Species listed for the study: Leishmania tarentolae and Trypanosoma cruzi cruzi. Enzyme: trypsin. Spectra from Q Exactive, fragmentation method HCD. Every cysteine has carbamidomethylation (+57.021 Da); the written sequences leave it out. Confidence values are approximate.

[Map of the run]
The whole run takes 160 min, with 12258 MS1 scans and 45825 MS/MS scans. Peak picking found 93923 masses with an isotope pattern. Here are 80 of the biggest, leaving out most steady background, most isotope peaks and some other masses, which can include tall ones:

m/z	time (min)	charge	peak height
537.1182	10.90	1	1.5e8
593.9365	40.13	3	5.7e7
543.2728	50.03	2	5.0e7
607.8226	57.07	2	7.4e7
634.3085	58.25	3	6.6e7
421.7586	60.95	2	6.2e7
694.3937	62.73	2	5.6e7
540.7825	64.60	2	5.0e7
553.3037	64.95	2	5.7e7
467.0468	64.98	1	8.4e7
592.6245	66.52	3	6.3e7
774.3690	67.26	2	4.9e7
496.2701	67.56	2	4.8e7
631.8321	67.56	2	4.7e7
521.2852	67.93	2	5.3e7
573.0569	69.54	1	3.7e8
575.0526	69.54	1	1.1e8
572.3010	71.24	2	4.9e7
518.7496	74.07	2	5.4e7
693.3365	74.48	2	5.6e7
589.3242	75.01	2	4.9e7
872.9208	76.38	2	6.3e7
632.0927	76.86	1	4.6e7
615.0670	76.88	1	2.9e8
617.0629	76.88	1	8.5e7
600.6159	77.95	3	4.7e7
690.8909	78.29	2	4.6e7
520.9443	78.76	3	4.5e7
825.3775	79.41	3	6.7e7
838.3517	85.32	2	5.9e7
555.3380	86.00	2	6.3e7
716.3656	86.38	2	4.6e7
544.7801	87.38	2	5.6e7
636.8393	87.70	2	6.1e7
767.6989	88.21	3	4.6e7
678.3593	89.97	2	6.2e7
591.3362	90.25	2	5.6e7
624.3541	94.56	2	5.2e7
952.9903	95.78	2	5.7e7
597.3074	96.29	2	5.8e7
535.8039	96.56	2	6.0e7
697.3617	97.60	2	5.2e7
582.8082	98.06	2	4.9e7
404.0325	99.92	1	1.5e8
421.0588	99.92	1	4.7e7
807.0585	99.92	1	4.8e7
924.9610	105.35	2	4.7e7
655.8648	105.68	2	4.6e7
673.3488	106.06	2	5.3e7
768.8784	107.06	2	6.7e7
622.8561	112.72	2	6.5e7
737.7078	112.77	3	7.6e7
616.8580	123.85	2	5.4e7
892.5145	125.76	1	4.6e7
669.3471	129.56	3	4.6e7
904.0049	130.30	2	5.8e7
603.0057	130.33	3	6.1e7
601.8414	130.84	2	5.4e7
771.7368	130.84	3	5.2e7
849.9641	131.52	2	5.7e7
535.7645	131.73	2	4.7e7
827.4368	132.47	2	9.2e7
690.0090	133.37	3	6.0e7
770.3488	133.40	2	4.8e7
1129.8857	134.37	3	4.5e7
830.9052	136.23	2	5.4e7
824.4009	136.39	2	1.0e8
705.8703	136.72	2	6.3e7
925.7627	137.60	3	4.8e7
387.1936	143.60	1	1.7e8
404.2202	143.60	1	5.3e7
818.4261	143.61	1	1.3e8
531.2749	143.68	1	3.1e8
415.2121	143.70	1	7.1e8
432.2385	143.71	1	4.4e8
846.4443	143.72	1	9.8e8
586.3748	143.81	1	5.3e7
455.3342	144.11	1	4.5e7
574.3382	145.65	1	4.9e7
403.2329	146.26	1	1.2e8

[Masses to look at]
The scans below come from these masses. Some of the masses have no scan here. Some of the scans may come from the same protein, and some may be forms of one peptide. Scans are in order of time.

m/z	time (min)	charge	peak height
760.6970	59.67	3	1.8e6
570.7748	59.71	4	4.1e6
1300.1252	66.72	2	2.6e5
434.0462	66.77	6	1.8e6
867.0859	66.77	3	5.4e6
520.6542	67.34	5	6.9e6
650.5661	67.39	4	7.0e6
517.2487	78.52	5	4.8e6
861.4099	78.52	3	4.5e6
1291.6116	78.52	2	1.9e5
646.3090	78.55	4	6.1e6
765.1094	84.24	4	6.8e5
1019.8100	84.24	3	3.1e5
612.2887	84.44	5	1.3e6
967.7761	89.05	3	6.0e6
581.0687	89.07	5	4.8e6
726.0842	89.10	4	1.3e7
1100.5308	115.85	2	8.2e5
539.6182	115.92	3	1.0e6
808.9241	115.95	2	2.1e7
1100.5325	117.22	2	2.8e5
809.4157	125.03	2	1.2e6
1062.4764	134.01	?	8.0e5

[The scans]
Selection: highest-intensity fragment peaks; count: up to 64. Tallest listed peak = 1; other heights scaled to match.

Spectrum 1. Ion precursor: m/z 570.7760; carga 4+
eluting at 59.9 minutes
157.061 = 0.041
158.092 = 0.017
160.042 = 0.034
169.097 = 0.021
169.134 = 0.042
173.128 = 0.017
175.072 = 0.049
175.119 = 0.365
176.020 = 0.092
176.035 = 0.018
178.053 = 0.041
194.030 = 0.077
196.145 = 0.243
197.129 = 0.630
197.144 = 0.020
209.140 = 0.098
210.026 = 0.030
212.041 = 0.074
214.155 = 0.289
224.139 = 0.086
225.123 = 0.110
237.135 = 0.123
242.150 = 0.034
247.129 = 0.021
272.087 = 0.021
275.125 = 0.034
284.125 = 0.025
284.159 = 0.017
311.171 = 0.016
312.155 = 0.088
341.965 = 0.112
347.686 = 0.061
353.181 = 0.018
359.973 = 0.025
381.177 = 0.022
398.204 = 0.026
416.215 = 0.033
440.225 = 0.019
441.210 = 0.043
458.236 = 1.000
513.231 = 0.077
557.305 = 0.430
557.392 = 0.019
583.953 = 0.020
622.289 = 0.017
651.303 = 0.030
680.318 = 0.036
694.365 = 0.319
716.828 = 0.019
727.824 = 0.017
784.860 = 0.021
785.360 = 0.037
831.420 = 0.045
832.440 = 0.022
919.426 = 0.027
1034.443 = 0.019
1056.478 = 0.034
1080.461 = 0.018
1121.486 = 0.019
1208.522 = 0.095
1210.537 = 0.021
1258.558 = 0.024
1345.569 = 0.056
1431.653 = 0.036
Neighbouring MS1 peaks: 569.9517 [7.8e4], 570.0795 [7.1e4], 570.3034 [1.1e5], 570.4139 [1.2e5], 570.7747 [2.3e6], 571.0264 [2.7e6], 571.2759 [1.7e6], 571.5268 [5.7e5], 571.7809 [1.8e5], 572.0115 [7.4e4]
Hits:
1. QLSSDGEREAFTQHHVPADR - 0.90
Source protein: Uncharacterized protein (LtaPh_2719700, A0A640KKQ5)
Fragment ions:
m/z 157.061: int. SS-H2O
m/z 158.092: y1-NH3
m/z 169.097: int. PA
m/z 169.134: int. VP-CO
m/z 175.072: int. SS
m/z 175.119: y1
m/z 197.129: int. VP
m/z 209.140: int. HV-CO
m/z 214.155: a2
m/z 224.139: b2-H2O
m/z 225.123: b2-NH3
m/z 237.135: int. HV
m/z 242.150: b2
m/z 247.129: int. HH-CO
m/z 275.125: int. HH
m/z 284.125: int. PAD
m/z 311.171: b3-H2O
m/z 312.155: b3-NH3
m/z 347.686: y6^2+
m/z 398.204: b4-H2O
m/z 416.215: b4
m/z 440.225: y4-H2O
m/z 441.210: y4-NH3
m/z 458.236: y4
m/z 513.231: b5-H2O
m/z 557.305: y5
m/z 583.953: y15^3+
m/z 622.289: y16^3+
m/z 651.303: y17^3+
m/z 680.318: y18^3+
m/z 694.365: y6
m/z 716.828: b13-NH3^2+
m/z 784.860: b14-H2O^2+
m/z 785.360: b14-H2O^2+ isotope
m/z 831.420: y7
m/z 1431.653: b13-H2O

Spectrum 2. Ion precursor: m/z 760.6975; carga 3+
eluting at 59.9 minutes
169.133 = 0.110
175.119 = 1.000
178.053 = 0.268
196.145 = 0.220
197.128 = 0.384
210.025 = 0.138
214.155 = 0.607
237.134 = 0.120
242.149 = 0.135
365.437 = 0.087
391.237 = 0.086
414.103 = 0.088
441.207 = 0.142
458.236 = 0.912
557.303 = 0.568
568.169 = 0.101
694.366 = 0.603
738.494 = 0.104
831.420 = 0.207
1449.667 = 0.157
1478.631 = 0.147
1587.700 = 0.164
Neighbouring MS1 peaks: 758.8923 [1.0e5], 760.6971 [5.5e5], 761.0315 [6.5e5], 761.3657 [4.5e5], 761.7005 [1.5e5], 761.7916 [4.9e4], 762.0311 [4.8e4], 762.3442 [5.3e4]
The same neutral mass as scan 1, at another charge and at about the same time. Shared peaks include that scan's b2, y1, y4, y5, y6 and y7.
Hits:
1. QLSSDGEREAFTQHHVPADR - 0.90
Source protein: Uncharacterized protein (LtaPh_2719700, A0A640KKQ5)
Fragment ions:
m/z 169.133: int. VP-CO
m/z 175.119: y1
m/z 197.128: int. VP
m/z 214.155: a2
m/z 237.134: int. HV
m/z 242.149: b2
m/z 441.207: y4-NH3
m/z 458.236: y4
m/z 557.303: y5
m/z 694.366: y6
m/z 831.420: y7
m/z 1449.667: b13

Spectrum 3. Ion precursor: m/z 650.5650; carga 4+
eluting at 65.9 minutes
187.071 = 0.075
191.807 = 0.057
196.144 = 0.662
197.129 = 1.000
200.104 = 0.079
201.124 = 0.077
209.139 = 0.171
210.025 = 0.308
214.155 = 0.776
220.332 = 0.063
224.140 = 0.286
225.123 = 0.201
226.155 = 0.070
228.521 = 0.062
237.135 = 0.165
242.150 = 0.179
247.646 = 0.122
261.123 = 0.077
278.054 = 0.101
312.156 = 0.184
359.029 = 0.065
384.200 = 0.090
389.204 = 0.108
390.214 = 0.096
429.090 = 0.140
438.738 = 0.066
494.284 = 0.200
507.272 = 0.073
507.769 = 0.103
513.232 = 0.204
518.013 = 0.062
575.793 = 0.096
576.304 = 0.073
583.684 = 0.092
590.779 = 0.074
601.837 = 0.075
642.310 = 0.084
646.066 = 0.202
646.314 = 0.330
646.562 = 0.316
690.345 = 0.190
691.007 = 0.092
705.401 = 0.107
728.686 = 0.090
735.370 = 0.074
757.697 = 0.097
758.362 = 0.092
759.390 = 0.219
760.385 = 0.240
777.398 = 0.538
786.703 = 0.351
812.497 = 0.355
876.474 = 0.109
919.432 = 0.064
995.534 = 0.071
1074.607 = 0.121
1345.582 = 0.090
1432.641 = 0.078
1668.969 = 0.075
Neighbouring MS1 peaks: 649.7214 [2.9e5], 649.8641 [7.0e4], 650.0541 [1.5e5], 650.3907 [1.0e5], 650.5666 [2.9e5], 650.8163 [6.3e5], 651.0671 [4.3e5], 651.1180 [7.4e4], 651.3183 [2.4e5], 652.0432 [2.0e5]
Relative to scan 1, the neutral mass is about 319.16 Da heavier. Recurring here: that scan's b2. Shifted by that mass, divided by the ion's charge: scan 1's y1 to 494.284 (y3 here), y4 to 777.398 (y6 here), y5 to 876.474 (y7 here), y6^2+ to 507.272 (y8^2+ here), y16^3+ to 728.686 (y18^3+ here).
Hits:
1. QLSSDGEREAFTQHHVPADRYR - 0.90
Source protein: Uncharacterized protein (LtaPh_2719700, A0A640KKQ5)
Fragment ions:
m/z 187.071: int. GE
m/z 197.129: int. VP
m/z 201.124: int. LS
m/z 209.139: int. HV-CO
m/z 214.155: a2
m/z 224.140: b2-H2O
m/z 225.123: b2-NH3
m/z 237.135: int. HV
m/z 242.150: b2
m/z 247.646: y3^2+
m/z 312.156: b3-NH3
m/z 384.200: y9^3+
m/z 389.204: y6^2+
m/z 438.738: y7^2+
m/z 494.284: y3
m/z 507.272: y8^2+
m/z 513.232: b5-H2O
m/z 575.793: y9^2+
m/z 646.066: parent-H2O^4+
m/z 646.314: parent-NH3^4+
m/z 646.562: parent-NH3^4+ isotope
m/z 690.345: y11^2+
m/z 728.686: y18^3+
m/z 757.697: y19^3+
m/z 759.390: y6-H2O
m/z 760.385: y6-NH3
m/z 777.398: y6
m/z 786.703: y20^3+
m/z 876.474: y7
m/z 995.534: y8-H2O
m/z 1432.641: b13-NH3

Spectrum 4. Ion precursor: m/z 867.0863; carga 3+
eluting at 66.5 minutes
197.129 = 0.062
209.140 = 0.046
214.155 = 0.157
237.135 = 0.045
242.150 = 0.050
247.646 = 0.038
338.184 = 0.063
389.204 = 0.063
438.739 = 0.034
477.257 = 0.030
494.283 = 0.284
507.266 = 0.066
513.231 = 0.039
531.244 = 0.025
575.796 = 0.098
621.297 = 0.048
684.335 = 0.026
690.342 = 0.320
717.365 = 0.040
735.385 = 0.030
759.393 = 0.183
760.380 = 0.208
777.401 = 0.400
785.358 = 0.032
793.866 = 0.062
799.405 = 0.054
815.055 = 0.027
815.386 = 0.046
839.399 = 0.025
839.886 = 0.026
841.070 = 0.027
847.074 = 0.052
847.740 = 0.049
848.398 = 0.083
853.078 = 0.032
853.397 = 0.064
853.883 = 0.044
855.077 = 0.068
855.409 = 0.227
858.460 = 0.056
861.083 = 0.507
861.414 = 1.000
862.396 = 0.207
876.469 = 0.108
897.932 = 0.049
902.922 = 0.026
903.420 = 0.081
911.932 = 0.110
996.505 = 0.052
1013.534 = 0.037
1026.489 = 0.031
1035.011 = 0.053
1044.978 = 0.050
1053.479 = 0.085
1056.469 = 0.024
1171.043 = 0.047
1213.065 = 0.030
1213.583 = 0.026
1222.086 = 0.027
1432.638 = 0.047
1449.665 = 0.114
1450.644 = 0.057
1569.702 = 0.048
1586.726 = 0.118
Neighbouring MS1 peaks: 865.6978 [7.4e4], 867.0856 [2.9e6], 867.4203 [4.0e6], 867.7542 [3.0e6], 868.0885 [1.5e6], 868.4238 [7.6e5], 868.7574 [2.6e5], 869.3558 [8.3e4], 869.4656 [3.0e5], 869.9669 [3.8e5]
Same neutral mass as scan 3, at another charge. The peaks in common include scan 3's y3^2+, y6, y6^2+, y7, y7^2+, y8^2+, y9^2+ and y11^2+.
Hits:
1. QLSSDGEREAFTQHHVPADRYR - 0.99
Source protein: Uncharacterized protein (LtaPh_2719700, A0A640KKQ5)
Fragment ions:
m/z 197.129: int. VP
m/z 209.140: int. HV-CO
m/z 214.155: a2
m/z 237.135: int. HV
m/z 242.150: b2
m/z 247.646: y3^2+
m/z 338.184: y2
m/z 389.204: y6^2+
m/z 438.739: y7^2+
m/z 477.257: y3-NH3
m/z 494.283: y3
m/z 507.266: y8^2+
m/z 513.231: b5-H2O
m/z 531.244: b5
m/z 575.796: y9^2+
m/z 690.342: y11^2+
m/z 759.393: y6-H2O
m/z 760.380: y6-NH3
m/z 777.401: y6
m/z 785.358: b14-NH3^2+
m/z 793.866: b14^2+
m/z 799.405: y13^2+
m/z 853.397: b15-H2O^2+
m/z 853.883: b15-NH3^2+
m/z 855.409: b8-H2O
m/z 858.460: y7-H2O
m/z 861.083: parent-H2O^3+
m/z 861.414: parent-NH3^3+
m/z 862.396: b15^2+
m/z 876.469: y7
m/z 902.922: b16-H2O^2+
m/z 903.420: b16-NH3^2+
m/z 911.932: b16^2+
m/z 996.505: y8-NH3
m/z 1013.534: y8
m/z 1026.489: y17-NH3^2+
m/z 1035.011: y17^2+
m/z 1044.978: b19-NH3^2+
m/z 1053.479: b19^2+
m/z 1056.469: b10-NH3
m/z 1171.043: y20-NH3^2+
m/z 1213.065: b21^2+
m/z 1432.638: b13-NH3
m/z 1449.665: b13
m/z 1569.702: b14-NH3
m/z 1586.726: b14

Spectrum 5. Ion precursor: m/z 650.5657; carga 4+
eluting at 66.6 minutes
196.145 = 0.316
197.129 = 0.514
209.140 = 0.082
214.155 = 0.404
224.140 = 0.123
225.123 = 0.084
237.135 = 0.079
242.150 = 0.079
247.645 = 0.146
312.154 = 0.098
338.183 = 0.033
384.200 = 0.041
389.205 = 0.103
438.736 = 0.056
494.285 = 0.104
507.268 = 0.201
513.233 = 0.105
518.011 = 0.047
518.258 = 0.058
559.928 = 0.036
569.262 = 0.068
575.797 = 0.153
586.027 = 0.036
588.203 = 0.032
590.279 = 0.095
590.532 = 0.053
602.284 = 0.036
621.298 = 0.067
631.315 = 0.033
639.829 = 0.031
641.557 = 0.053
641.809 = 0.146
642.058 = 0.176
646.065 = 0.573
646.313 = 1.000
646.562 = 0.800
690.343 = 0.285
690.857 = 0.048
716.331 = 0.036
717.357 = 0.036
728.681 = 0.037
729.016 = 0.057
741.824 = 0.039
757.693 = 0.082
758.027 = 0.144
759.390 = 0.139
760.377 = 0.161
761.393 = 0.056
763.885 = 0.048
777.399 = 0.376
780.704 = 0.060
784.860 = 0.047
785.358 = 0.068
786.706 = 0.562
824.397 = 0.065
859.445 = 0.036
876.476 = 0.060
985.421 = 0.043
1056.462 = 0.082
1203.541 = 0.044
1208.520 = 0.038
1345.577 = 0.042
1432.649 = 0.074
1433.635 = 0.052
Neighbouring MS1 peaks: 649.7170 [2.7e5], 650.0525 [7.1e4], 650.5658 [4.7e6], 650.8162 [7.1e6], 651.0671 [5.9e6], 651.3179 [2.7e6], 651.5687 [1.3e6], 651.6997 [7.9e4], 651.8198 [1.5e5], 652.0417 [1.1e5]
Same precursor as scan 3. The peaks in common include scan 3's y7^2+, y8^2+, y9^2+, y9^3+, y11^2+, y18^3+, y19^3+ and y20^3+.
Hits:
1. QLSSDGEREAFTQHHVPADRYR - 0.99
Source protein: Uncharacterized protein (LtaPh_2719700, A0A640KKQ5)
Fragment ions:
m/z 197.129: int. VP
m/z 209.140: int. HV-CO
m/z 214.155: a2
m/z 224.140: b2-H2O
m/z 225.123: b2-NH3
m/z 237.135: int. HV
m/z 242.150: b2
m/z 247.645: y3^2+
m/z 312.154: b3-NH3
m/z 338.183: y2
m/z 384.200: y9^3+
m/z 389.205: y6^2+
m/z 438.736: y7^2+
m/z 494.285: y3
m/z 507.268: y8^2+
m/z 513.233: b5-H2O
m/z 575.797: y9^2+
m/z 590.279: y20^4+
m/z 590.532: y20^4+ isotope
m/z 631.315: y10-NH3^2+
m/z 639.829: y10^2+
m/z 646.065: parent-H2O^4+
m/z 646.313: parent-NH3^4+
m/z 646.562: parent-NH3^4+ isotope
m/z 690.343: y11^2+
m/z 716.331: b13-H2O^2+
m/z 728.681: y18^3+
m/z 729.016: y18^3+ isotope
m/z 757.693: y19^3+
m/z 758.027: y19^3+ isotope
m/z 759.390: y6-H2O
m/z 760.377: y6-NH3
m/z 763.885: y12^2+
m/z 777.399: y6
m/z 784.860: b14-H2O^2+
m/z 785.358: b14-NH3^2+
m/z 786.706: y20^3+
m/z 824.397: y21^3+
m/z 859.445: y7-NH3
m/z 876.476: y7
m/z 985.421: b9-NH3
m/z 1056.462: b10-NH3
m/z 1203.541: b11-NH3
m/z 1432.649: b13-NH3

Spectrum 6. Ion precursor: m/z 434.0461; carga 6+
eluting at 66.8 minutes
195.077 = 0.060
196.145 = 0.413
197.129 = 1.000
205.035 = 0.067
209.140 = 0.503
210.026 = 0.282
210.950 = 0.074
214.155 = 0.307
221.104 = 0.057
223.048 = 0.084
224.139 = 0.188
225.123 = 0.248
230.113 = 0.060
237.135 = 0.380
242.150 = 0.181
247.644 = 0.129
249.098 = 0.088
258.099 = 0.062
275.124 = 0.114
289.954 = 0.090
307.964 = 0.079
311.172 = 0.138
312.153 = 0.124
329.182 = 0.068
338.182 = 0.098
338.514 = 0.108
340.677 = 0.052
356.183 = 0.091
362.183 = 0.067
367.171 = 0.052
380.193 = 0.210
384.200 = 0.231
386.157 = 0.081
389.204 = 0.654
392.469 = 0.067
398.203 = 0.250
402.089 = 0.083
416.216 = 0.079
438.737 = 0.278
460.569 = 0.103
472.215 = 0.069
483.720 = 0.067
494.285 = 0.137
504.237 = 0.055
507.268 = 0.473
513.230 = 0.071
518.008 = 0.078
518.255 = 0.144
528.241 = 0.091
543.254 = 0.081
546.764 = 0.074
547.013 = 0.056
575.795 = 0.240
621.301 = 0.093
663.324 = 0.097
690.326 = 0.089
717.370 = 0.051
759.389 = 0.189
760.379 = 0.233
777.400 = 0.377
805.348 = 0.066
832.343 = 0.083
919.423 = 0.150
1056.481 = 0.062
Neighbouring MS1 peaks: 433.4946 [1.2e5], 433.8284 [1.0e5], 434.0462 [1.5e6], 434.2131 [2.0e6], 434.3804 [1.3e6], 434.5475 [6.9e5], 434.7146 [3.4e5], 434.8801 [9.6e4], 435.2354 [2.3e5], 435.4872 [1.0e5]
The same neutral mass as scan 5, at another charge and at about the same time. Recurring here: that scan's y3, y3^2+, y6, y6^2+, y7^2+, y8^2+, y9^2+ and y9^3+.
Hits:
1. QLSSDGEREAFTQHHVPADRYR - 0.99
Source protein: Uncharacterized protein (LtaPh_2719700, A0A640KKQ5)
Fragment ions:
m/z 197.129: int. VP
m/z 209.140: int. HV-CO
m/z 214.155: a2
m/z 224.139: b2-H2O
m/z 225.123: b2-NH3
m/z 230.113: int. TQ
m/z 237.135: int. HV
m/z 242.150: b2
m/z 247.644: y3^2+
m/z 275.124: int. HH
m/z 311.172: b3-H2O
m/z 312.153: b3-NH3
m/z 329.182: b3
m/z 338.182: y2
m/z 338.514: y8^3+
m/z 340.677: y5^2+
m/z 367.171: int. TQH
m/z 384.200: y9^3+
m/z 389.204: y6^2+
m/z 398.203: b4-H2O
m/z 416.216: b4
m/z 438.737: y7^2+
m/z 460.569: y11^3+
m/z 472.215: int. GERE
m/z 494.285: y3
m/z 507.268: y8^2+
m/z 513.230: b5-H2O
m/z 528.241: b10-H2O^2+
m/z 575.795: y9^2+
m/z 663.324: y5-NH3
m/z 759.389: y6-H2O
m/z 760.379: y6-NH3
m/z 777.400: y6

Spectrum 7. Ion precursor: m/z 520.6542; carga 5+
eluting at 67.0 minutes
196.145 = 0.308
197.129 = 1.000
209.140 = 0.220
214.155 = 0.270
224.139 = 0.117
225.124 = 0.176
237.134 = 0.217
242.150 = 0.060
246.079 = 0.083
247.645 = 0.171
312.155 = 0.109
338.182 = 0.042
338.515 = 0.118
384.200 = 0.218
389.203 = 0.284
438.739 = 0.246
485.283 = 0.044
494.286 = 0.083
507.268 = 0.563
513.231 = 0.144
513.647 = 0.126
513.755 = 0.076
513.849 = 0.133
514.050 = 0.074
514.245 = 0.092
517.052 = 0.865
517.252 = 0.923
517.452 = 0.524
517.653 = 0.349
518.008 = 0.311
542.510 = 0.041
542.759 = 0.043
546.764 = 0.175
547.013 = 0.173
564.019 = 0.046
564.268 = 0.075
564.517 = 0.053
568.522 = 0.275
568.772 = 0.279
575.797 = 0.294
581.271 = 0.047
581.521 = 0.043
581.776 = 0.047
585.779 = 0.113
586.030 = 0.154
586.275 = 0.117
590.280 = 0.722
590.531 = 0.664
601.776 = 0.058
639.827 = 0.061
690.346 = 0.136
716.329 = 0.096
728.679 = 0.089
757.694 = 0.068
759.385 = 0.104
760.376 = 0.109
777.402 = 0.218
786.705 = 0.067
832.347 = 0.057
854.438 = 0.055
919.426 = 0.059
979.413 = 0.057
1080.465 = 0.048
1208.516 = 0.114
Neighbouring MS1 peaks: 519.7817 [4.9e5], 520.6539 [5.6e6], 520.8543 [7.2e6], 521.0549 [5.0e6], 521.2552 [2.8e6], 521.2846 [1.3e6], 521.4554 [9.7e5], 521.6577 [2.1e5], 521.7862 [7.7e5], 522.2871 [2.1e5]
The same neutral mass as scan 5, at another charge and at about the same time. Shared peaks include that scan's y8^2+, y9^2+, y9^3+, y10^2+, y11^2+, y18^3+, y19^3+ and y20^3+.
Hits:
1. QLSSDGEREAFTQHHVPADRYR - 0.99
Source protein: Uncharacterized protein (LtaPh_2719700, A0A640KKQ5)
Fragment ions:
m/z 197.129: int. VP
m/z 209.140: int. HV-CO
m/z 214.155: a2
m/z 224.139: b2-H2O
m/z 225.124: b2-NH3
m/z 237.134: int. HV
m/z 242.150: b2
m/z 247.645: y3^2+
m/z 312.155: b3-NH3
m/z 338.182: y2
m/z 338.515: y8^3+
m/z 384.200: y9^3+
m/z 389.203: y6^2+
m/z 438.739: y7^2+
m/z 494.286: y3
m/z 507.268: y8^2+
m/z 513.231: b5-H2O
m/z 514.245: int. FTQH
m/z 517.052: parent-H2O^5+
m/z 517.252: parent-NH3^5+
m/z 517.452: parent-NH3^5+ isotope
m/z 517.653: parent-NH3^5+ 2nd isotope
m/z 575.797: y9^2+
m/z 601.776: b11-H2O^2+
m/z 639.827: y10^2+
m/z 690.346: y11^2+
m/z 716.329: b13-H2O^2+
m/z 728.679: y18^3+
m/z 757.694: y19^3+
m/z 759.385: y6-H2O
m/z 760.376: y6-NH3
m/z 777.402: y6
m/z 786.705: y20^3+

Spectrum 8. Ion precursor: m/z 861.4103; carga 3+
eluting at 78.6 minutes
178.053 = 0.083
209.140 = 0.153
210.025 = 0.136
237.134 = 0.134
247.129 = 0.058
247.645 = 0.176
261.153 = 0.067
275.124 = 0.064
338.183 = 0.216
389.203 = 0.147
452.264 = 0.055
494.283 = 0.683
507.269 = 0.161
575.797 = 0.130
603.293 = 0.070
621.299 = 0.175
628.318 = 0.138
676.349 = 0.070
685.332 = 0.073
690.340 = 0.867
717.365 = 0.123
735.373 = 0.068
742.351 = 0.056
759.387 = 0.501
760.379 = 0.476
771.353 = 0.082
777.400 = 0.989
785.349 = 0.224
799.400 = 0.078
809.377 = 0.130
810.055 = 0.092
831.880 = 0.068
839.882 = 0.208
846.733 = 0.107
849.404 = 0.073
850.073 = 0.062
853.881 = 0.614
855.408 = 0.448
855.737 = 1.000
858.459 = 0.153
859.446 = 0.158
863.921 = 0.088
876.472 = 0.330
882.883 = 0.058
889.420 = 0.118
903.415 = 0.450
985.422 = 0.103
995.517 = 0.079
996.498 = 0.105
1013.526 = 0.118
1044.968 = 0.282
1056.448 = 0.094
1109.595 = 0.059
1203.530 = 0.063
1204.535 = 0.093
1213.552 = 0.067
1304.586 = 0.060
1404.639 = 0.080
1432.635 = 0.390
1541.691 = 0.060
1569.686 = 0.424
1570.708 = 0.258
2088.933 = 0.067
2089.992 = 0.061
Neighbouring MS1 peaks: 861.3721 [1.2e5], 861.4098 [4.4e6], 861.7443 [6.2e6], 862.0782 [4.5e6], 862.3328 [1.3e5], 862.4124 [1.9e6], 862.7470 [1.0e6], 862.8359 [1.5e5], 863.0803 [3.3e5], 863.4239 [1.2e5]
Against scan 3, this peptide measures about 17.02 Da lighter. Recurring here: that scan's y3, y3^2+, y6, y6^2+, y7, y8^2+, y9^2+ and y11^2+.
Hits:
1. (pyro)-QLSSDGEREAFTQHHVPADRYR - 0.99
Source protein: Uncharacterized protein (LtaPh_2719700, A0A640KKQ5)
Fragment ions:
m/z 209.140: int. HV-CO
m/z 237.134: int. HV
m/z 247.129: int. HH-CO
m/z 247.645: y3^2+
m/z 275.124: int. HH
m/z 338.183: y2
m/z 389.203: y6^2+
m/z 494.283: y3
m/z 507.269: y8^2+
m/z 575.797: y9^2+
m/z 603.293: int. PADRY
m/z 690.340: y11^2+
m/z 759.387: y6-H2O
m/z 760.379: y6-NH3
m/z 777.400: y6
m/z 785.349: b14^2+
m/z 799.400: y13^2+
m/z 853.881: b15^2+
m/z 855.408: parent-H2O^3+
m/z 855.737: parent-NH3^3+
m/z 858.459: y7-H2O
m/z 859.446: y7-NH3
m/z 863.921: y14^2+
m/z 876.472: y7
m/z 903.415: b16^2+
m/z 985.422: b9
m/z 995.517: y8-H2O
m/z 996.498: y8-NH3
m/z 1013.526: y8
m/z 1044.968: b19^2+
m/z 1056.448: b10
m/z 1203.530: b11
m/z 1204.535: b11 isotope
m/z 1304.586: b12
m/z 1404.639: a13
m/z 1432.635: b13
m/z 1541.691: a14
m/z 1569.686: b14
m/z 2088.933: b19

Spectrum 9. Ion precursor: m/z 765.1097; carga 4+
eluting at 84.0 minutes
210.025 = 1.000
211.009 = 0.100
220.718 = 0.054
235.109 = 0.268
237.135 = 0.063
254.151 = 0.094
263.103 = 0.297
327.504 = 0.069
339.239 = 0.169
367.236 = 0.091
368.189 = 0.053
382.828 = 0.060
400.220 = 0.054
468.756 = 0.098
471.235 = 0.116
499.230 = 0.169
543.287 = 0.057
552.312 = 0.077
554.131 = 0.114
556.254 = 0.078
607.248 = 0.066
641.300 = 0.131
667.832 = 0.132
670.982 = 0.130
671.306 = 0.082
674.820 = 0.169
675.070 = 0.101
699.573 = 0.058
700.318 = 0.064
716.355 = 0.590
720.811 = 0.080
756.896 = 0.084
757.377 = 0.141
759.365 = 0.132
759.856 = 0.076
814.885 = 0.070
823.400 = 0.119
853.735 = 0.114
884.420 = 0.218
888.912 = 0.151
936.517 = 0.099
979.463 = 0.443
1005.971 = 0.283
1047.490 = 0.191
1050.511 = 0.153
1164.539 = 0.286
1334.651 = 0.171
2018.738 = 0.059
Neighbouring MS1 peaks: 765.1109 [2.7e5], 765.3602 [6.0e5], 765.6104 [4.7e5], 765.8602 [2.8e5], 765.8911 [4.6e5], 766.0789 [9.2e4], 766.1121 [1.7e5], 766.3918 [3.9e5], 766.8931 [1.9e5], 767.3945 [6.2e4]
Hits:
1. DFVHGGSIAYPHMQGSGGAHDSYAAAAARR - 0.90
Source protein: Uncharacterized protein (LtaPh_2719700, A0A640KKQ5)
Fragment ions:
m/z 235.109: a2
m/z 263.103: b2
m/z 468.756: y9^2+
m/z 471.235: a4
m/z 499.230: b4
m/z 556.254: b5
m/z 641.300: b12^2+
m/z 670.982: y20^3+
m/z 674.820: y27^4+
m/z 675.070: y27^4+ isotope
m/z 759.365: y16^2+
m/z 814.885: y17-NH3^2+
m/z 823.400: y17^2+
m/z 853.735: y26^3+
m/z 884.420: b9
m/z 888.912: y18^2+
m/z 1005.971: y20^2+
m/z 1047.490: b10

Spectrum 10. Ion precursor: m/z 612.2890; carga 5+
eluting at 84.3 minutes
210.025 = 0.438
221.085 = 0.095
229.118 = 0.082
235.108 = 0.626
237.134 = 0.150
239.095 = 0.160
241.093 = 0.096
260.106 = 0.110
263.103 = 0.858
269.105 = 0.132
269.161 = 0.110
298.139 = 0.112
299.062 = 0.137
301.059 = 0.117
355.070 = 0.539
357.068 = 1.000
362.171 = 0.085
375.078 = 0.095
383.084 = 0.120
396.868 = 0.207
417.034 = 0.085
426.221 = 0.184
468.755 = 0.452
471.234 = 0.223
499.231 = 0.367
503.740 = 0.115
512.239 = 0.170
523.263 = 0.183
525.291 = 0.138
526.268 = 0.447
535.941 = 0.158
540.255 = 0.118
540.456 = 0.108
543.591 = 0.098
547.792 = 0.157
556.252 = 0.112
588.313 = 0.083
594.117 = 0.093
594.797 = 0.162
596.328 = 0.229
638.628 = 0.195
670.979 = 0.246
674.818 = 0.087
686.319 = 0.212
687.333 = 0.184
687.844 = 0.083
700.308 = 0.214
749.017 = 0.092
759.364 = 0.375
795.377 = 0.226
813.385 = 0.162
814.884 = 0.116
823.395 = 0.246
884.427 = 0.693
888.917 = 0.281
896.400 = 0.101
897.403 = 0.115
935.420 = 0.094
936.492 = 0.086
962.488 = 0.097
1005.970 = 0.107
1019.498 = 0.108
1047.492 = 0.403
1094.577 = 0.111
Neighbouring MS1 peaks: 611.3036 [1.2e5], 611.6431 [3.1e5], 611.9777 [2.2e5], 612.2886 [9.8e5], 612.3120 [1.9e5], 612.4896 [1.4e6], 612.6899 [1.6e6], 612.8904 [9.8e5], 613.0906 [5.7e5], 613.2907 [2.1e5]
The same neutral mass as scan 9, at another charge and at about the same time. Recurring here: that scan's b9, b10, y9^2+, y16^2+, y17^2+, y18^2+, y20^2+ and y20^3+.
Hits:
1. DFVHGGSIAYPHMQGSGGAHDSYAAAAARR - 0.99
Source protein: Uncharacterized protein (LtaPh_2719700, A0A640KKQ5)
Fragment ions:
m/z 235.108: a2
m/z 237.134: int. VH
m/z 260.106: int. MQ
m/z 263.103: b2
m/z 269.105: int. HM
m/z 362.171: b3
m/z 396.868: y11^3+
m/z 468.755: y9^2+
m/z 471.234: a4
m/z 499.231: b4
m/z 526.268: y10^2+
m/z 556.252: b5
m/z 594.797: y11^2+
m/z 638.628: y19^3+
m/z 670.979: y20^3+
m/z 687.333: y14^2+
m/z 700.308: b7
m/z 749.017: y22^3+
m/z 759.364: y16^2+
m/z 795.377: b8-H2O
m/z 813.385: b8
m/z 814.884: y17-NH3^2+
m/z 823.395: y17^2+
m/z 884.427: b9
m/z 888.917: y18^2+
m/z 935.420: b19^2+
m/z 936.492: y9
m/z 1005.970: y20^2+
m/z 1019.498: a10
m/z 1047.492: b10

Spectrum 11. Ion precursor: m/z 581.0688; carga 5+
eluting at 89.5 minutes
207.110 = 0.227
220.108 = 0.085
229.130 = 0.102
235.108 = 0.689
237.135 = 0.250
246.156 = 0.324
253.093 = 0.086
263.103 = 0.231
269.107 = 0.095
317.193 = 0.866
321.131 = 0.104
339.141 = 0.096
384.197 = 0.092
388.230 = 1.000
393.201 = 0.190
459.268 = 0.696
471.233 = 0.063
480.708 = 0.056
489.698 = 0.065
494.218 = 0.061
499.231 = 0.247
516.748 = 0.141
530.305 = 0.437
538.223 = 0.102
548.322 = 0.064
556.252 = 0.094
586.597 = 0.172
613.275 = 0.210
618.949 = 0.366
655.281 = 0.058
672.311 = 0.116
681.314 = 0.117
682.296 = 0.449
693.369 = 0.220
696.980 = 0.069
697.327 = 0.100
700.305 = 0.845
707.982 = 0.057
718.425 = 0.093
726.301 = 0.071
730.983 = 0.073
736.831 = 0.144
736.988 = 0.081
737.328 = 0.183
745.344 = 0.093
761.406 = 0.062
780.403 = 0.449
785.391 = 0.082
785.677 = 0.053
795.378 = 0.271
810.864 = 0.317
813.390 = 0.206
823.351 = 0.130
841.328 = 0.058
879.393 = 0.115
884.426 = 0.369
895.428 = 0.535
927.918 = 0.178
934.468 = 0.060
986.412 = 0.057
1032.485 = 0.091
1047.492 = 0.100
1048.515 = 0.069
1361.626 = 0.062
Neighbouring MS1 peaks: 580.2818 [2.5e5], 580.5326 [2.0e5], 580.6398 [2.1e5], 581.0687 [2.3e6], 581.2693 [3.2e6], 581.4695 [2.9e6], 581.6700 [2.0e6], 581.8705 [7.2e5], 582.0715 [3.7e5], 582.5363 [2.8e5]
Against scan 10, the neutral mass is about 156.10 Da lighter. Shared peaks include that scan's b2, b4, b5, b7, b8, b9 and b10. Moved by the same mass, divided by the ion's charge: that scan's y9 to 780.403 (y8 here), y11^2+ to 516.748 (y10^2+ here), y16^2+ to 681.314 (y15^2+ here), y17^2+ to 745.344 (y16^2+ here), y18^2+ to 810.864 (y17^2+ here).
Hits:
1. DFVHGGSIAYPHMQGSGGAHDSYAAAAAR - 0.99
Source protein: Uncharacterized protein (LtaPh_2719700, A0A640KKQ5)
Fragment ions:
m/z 229.130: y2-NH3
m/z 235.108: a2
m/z 237.135: int. VH
m/z 246.156: y2
m/z 253.093: int. HD
m/z 263.103: b2
m/z 269.107: int. HM
m/z 317.193: y3
m/z 339.141: int. HGGS
m/z 388.230: y4
m/z 459.268: y5
m/z 471.233: a4
m/z 494.218: int. PHMQ
m/z 499.231: b4
m/z 516.748: y10^2+
m/z 530.305: y6
m/z 556.252: b5
m/z 586.597: y18^3+
m/z 613.275: b6
m/z 618.949: y19^3+
m/z 672.311: y15-H2O^2+
m/z 681.314: y15^2+
m/z 682.296: b7-H2O
m/z 693.369: y7
m/z 696.980: y21^3+
m/z 700.305: b7
m/z 707.982: b21^3+
m/z 736.831: y16-NH3^2+
m/z 736.988: b22^3+
m/z 737.328: b22^3+ isotope
m/z 745.344: y16^2+
m/z 780.403: y8
m/z 785.391: a8
m/z 795.378: b8-H2O
m/z 810.864: y17^2+
m/z 813.390: b8
m/z 879.393: y18^2+
m/z 884.426: b9
m/z 895.428: y9
m/z 927.918: y19^2+
m/z 1032.485: y10
m/z 1047.492: b10
m/z 1361.626: y15

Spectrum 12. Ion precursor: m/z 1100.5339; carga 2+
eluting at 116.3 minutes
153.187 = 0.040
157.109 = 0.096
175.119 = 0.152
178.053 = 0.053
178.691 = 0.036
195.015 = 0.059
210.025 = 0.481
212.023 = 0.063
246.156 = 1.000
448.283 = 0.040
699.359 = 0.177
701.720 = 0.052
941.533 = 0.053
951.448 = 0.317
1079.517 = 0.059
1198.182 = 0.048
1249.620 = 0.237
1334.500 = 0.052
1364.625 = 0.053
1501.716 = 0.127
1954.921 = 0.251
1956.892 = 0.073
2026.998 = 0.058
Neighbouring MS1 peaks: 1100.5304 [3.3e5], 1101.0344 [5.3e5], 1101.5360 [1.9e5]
Hits:
1. RNWLEHDVASMALTSQDAR - 0.90
Source protein: Uncharacterized protein (LtaPh_2719700, A0A640KKQ5)
Fragment ions:
m/z 157.109: y1-H2O
m/z 175.119: y1
m/z 246.156: y2
m/z 699.359: b5
m/z 951.448: b7
m/z 1079.517: y10
m/z 1249.620: y12
m/z 1501.716: y14
m/z 1954.921: b17

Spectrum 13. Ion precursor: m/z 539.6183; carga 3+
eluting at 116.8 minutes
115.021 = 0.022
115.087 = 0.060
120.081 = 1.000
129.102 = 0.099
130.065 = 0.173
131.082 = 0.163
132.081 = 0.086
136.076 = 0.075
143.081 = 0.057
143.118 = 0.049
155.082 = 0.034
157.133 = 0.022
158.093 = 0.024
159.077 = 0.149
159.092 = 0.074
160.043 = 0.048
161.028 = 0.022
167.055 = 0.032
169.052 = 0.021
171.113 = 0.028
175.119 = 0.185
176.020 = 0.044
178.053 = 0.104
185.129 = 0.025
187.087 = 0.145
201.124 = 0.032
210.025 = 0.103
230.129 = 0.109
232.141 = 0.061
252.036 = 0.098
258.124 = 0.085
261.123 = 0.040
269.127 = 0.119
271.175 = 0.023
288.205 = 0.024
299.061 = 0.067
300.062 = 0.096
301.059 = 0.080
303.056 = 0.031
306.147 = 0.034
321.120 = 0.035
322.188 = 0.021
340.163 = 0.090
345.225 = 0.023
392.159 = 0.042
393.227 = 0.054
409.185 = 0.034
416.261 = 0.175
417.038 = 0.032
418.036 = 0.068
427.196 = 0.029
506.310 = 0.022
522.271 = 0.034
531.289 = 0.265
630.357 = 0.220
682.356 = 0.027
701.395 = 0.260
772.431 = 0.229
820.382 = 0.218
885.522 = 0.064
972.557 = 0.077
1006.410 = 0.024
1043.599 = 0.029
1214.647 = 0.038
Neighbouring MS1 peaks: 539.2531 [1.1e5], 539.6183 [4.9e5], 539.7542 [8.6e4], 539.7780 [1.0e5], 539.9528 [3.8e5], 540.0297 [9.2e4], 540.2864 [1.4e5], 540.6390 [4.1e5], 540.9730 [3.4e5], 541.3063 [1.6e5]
Hits:
1. SAFPGNASLAAVDQLR - 0.99
Source protein: Uncharacterized protein (LtaPh_2719700, A0A640KKQ5)
Fragment ions:
m/z 115.087: int. AA-CO
m/z 120.081: immonium F
m/z 131.082: a2
m/z 143.081: int. AA
m/z 143.118: int. AV-CO
m/z 155.082: int. PG
m/z 157.133: int. LA-CO
m/z 158.093: y1-NH3
m/z 159.077: b2
m/z 171.113: int. AV
m/z 175.119: y1
m/z 185.129: int. LA
m/z 201.124: int. SL
m/z 269.127: int. PGN
m/z 271.175: y2-NH3
m/z 288.205: y2
m/z 306.147: b3
m/z 340.163: int. PGNA
m/z 416.261: y3
m/z 427.196: int. PGNAS
m/z 531.289: y4
m/z 630.357: y5
m/z 701.395: y6
m/z 772.431: y7
m/z 885.522: y8
m/z 972.557: y9
m/z 1043.599: y10
m/z 1214.647: y12

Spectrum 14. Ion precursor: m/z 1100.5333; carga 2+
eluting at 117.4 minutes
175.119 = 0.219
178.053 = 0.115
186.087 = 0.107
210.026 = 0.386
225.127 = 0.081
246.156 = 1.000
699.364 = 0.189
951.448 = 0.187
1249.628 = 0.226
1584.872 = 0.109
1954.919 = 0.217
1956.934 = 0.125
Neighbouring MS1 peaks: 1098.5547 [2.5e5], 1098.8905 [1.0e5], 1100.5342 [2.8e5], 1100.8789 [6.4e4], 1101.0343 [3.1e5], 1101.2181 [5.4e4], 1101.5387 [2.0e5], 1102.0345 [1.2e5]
Same precursor as scan 12. The peaks in common include scan 12's b5, b7, b17, y1, y2 and y12.
Hits:
1. RNWLEHDVASMALTSQDAR - 0.60
Source protein: Uncharacterized protein (LtaPh_2719700, A0A640KKQ5), if the peptide is right
Fragment ions:
m/z 175.119: y1
m/z 246.156: y2
m/z 699.364: b5
m/z 951.448: b7
m/z 1249.628: y12
m/z 1954.919: b17

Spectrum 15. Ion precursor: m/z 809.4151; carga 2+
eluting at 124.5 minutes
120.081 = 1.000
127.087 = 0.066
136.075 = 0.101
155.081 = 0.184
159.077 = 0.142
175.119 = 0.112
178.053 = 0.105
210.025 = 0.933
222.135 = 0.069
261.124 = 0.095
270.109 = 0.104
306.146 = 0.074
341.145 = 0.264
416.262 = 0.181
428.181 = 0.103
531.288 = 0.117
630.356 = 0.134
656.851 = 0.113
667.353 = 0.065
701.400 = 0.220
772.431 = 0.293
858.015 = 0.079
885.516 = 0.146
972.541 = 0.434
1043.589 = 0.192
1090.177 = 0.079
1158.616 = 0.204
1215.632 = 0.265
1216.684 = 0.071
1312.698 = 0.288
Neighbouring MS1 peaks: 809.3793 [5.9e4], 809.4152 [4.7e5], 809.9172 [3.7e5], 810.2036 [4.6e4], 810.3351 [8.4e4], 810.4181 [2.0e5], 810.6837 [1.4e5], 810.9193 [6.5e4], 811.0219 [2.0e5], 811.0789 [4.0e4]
Against scan 13, this peptide measures about 0.98 Da heavier. Shared peaks include scan 13's y3, y4, y5, y6, y7, y8, y9 and y10. Moved by the same mass: scan 13's y12 to 1215.632.
Hits:
1. SAFPGN(deam)ASLAAVDQLR - 0.99
Source protein: Uncharacterized protein (LtaPh_2719700, A0A640KKQ5)
Fragment ions:
m/z 120.081: immonium F
m/z 127.087: int. PG-CO
m/z 155.081: int. PG
m/z 159.077: b2
m/z 175.119: y1
m/z 270.109: int. PGN(deam)
m/z 306.146: b3
m/z 341.145: int. PGN(deam)A
m/z 416.262: y3
m/z 428.181: int. PGN(deam)AS
m/z 531.288: y4
m/z 630.356: y5
m/z 656.851: y13^2+
m/z 701.400: y6
m/z 772.431: y7
m/z 885.516: y8
m/z 972.541: y9
m/z 1043.589: y10
m/z 1158.616: y11
m/z 1215.632: y12
m/z 1312.698: y13

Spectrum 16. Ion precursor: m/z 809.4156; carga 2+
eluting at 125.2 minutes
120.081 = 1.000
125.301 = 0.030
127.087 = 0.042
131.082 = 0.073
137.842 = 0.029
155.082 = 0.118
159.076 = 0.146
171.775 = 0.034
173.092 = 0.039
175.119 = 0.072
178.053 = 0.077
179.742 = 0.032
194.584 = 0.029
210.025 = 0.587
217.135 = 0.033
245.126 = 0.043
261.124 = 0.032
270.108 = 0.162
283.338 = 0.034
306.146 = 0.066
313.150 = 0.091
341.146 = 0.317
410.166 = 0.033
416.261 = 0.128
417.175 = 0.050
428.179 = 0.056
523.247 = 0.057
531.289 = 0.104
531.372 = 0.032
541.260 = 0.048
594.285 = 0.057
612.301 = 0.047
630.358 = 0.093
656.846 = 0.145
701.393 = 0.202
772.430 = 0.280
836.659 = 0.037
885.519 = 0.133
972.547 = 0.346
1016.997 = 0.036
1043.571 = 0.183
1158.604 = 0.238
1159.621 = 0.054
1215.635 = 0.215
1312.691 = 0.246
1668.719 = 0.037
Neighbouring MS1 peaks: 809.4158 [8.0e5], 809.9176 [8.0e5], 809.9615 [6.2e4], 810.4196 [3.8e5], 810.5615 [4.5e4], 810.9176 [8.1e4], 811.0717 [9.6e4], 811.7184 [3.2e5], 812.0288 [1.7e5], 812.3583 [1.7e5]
Same precursor as scan 15. The peaks in common include that scan's y7, y8, y9, y10, y11, y12, y13 and y13^2+.
Hits:
1. SAFPGN(deam)ASLAAVDQLR - 0.99
Source protein: Uncharacterized protein (LtaPh_2719700, A0A640KKQ5)
Fragment ions:
m/z 120.081: immonium F
m/z 127.087: int. PG-CO
m/z 131.082: a2
m/z 155.082: int. PG
m/z 159.076: b2
m/z 175.119: y1
m/z 217.135: int. FP-CO
m/z 245.126: int. FP
m/z 270.108: int. PGN(deam)
m/z 306.146: b3
m/z 341.146: int. PGN(deam)A
m/z 416.261: y3
m/z 417.175: int. FPGN(deam)
m/z 428.179: int. PGN(deam)AS
m/z 531.289: y4
m/z 541.260: int. PGN(deam)ASL
m/z 630.358: y5
m/z 656.846: y13^2+
m/z 701.393: y6
m/z 772.430: y7
m/z 885.519: y8
m/z 972.547: y9
m/z 1043.571: y10
m/z 1158.604: y11
m/z 1215.635: y12
m/z 1312.691: y13

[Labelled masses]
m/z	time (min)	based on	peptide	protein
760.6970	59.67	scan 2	QLSSDGEREAFTQHHVPADR	Uncharacterized protein (A0A640KKQ5)
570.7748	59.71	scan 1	QLSSDGEREAFTQHHVPADR	Uncharacterized protein (A0A640KKQ5)
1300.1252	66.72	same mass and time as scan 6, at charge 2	QLSSDGEREAFTQHHVPADRYR	Uncharacterized protein (A0A640KKQ5)
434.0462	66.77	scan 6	QLSSDGEREAFTQHHVPADRYR	Uncharacterized protein (A0A640KKQ5)
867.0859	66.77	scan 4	QLSSDGEREAFTQHHVPADRYR	Uncharacterized protein (A0A640KKQ5)
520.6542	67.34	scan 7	QLSSDGEREAFTQHHVPADRYR	Uncharacterized protein (A0A640KKQ5)
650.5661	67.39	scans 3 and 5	QLSSDGEREAFTQHHVPADRYR	Uncharacterized protein (A0A640KKQ5)
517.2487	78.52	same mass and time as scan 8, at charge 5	(pyro)-QLSSDGEREAFTQHHVPADRYR	Uncharacterized protein (A0A640KKQ5)
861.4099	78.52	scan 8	(pyro)-QLSSDGEREAFTQHHVPADRYR	Uncharacterized protein (A0A640KKQ5)
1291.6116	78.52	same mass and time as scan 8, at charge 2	(pyro)-QLSSDGEREAFTQHHVPADRYR	Uncharacterized protein (A0A640KKQ5)
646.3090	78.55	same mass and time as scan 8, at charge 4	(pyro)-QLSSDGEREAFTQHHVPADRYR	Uncharacterized protein (A0A640KKQ5)
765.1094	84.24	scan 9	DFVHGGSIAYPHMQGSGGAHDSYAAAAARR	Uncharacterized protein (A0A640KKQ5)
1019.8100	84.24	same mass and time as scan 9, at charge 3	DFVHGGSIAYPHMQGSGGAHDSYAAAAARR	Uncharacterized protein (A0A640KKQ5)
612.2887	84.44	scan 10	DFVHGGSIAYPHMQGSGGAHDSYAAAAARR	Uncharacterized protein (A0A640KKQ5)
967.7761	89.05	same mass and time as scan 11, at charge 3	DFVHGGSIAYPHMQGSGGAHDSYAAAAAR	Uncharacterized protein (A0A640KKQ5)
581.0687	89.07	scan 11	DFVHGGSIAYPHMQGSGGAHDSYAAAAAR	Uncharacterized protein (A0A640KKQ5)
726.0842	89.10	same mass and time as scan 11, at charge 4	DFVHGGSIAYPHMQGSGGAHDSYAAAAAR	Uncharacterized protein (A0A640KKQ5)
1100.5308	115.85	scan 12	RNWLEHDVASMALTSQDAR	Uncharacterized protein (A0A640KKQ5)
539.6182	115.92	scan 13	SAFPGNASLAAVDQLR	Uncharacterized protein (A0A640KKQ5)
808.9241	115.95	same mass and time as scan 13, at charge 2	SAFPGNASLAAVDQLR	Uncharacterized protein (A0A640KKQ5)
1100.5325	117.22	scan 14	RNWLEHDVASMALTSQDAR (uncertain)	Uncharacterized protein (A0A640KKQ5), if the peptide is right
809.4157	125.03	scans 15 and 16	SAFPGN(deam)ASLAAVDQLR	Uncharacterized protein (A0A640KKQ5)
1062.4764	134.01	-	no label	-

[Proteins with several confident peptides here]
- Scans 1, 2, 3, 4, 5, 6, 7, 8, 9, 10, 11, 12, 13, 15 and 16: 6 peptides of Uncharacterized protein (LtaPh_2719700, A0A640KKQ5). These scans cover residues 144-191 and 196-233 of its 1249 residues. Scan 14 may belong here too.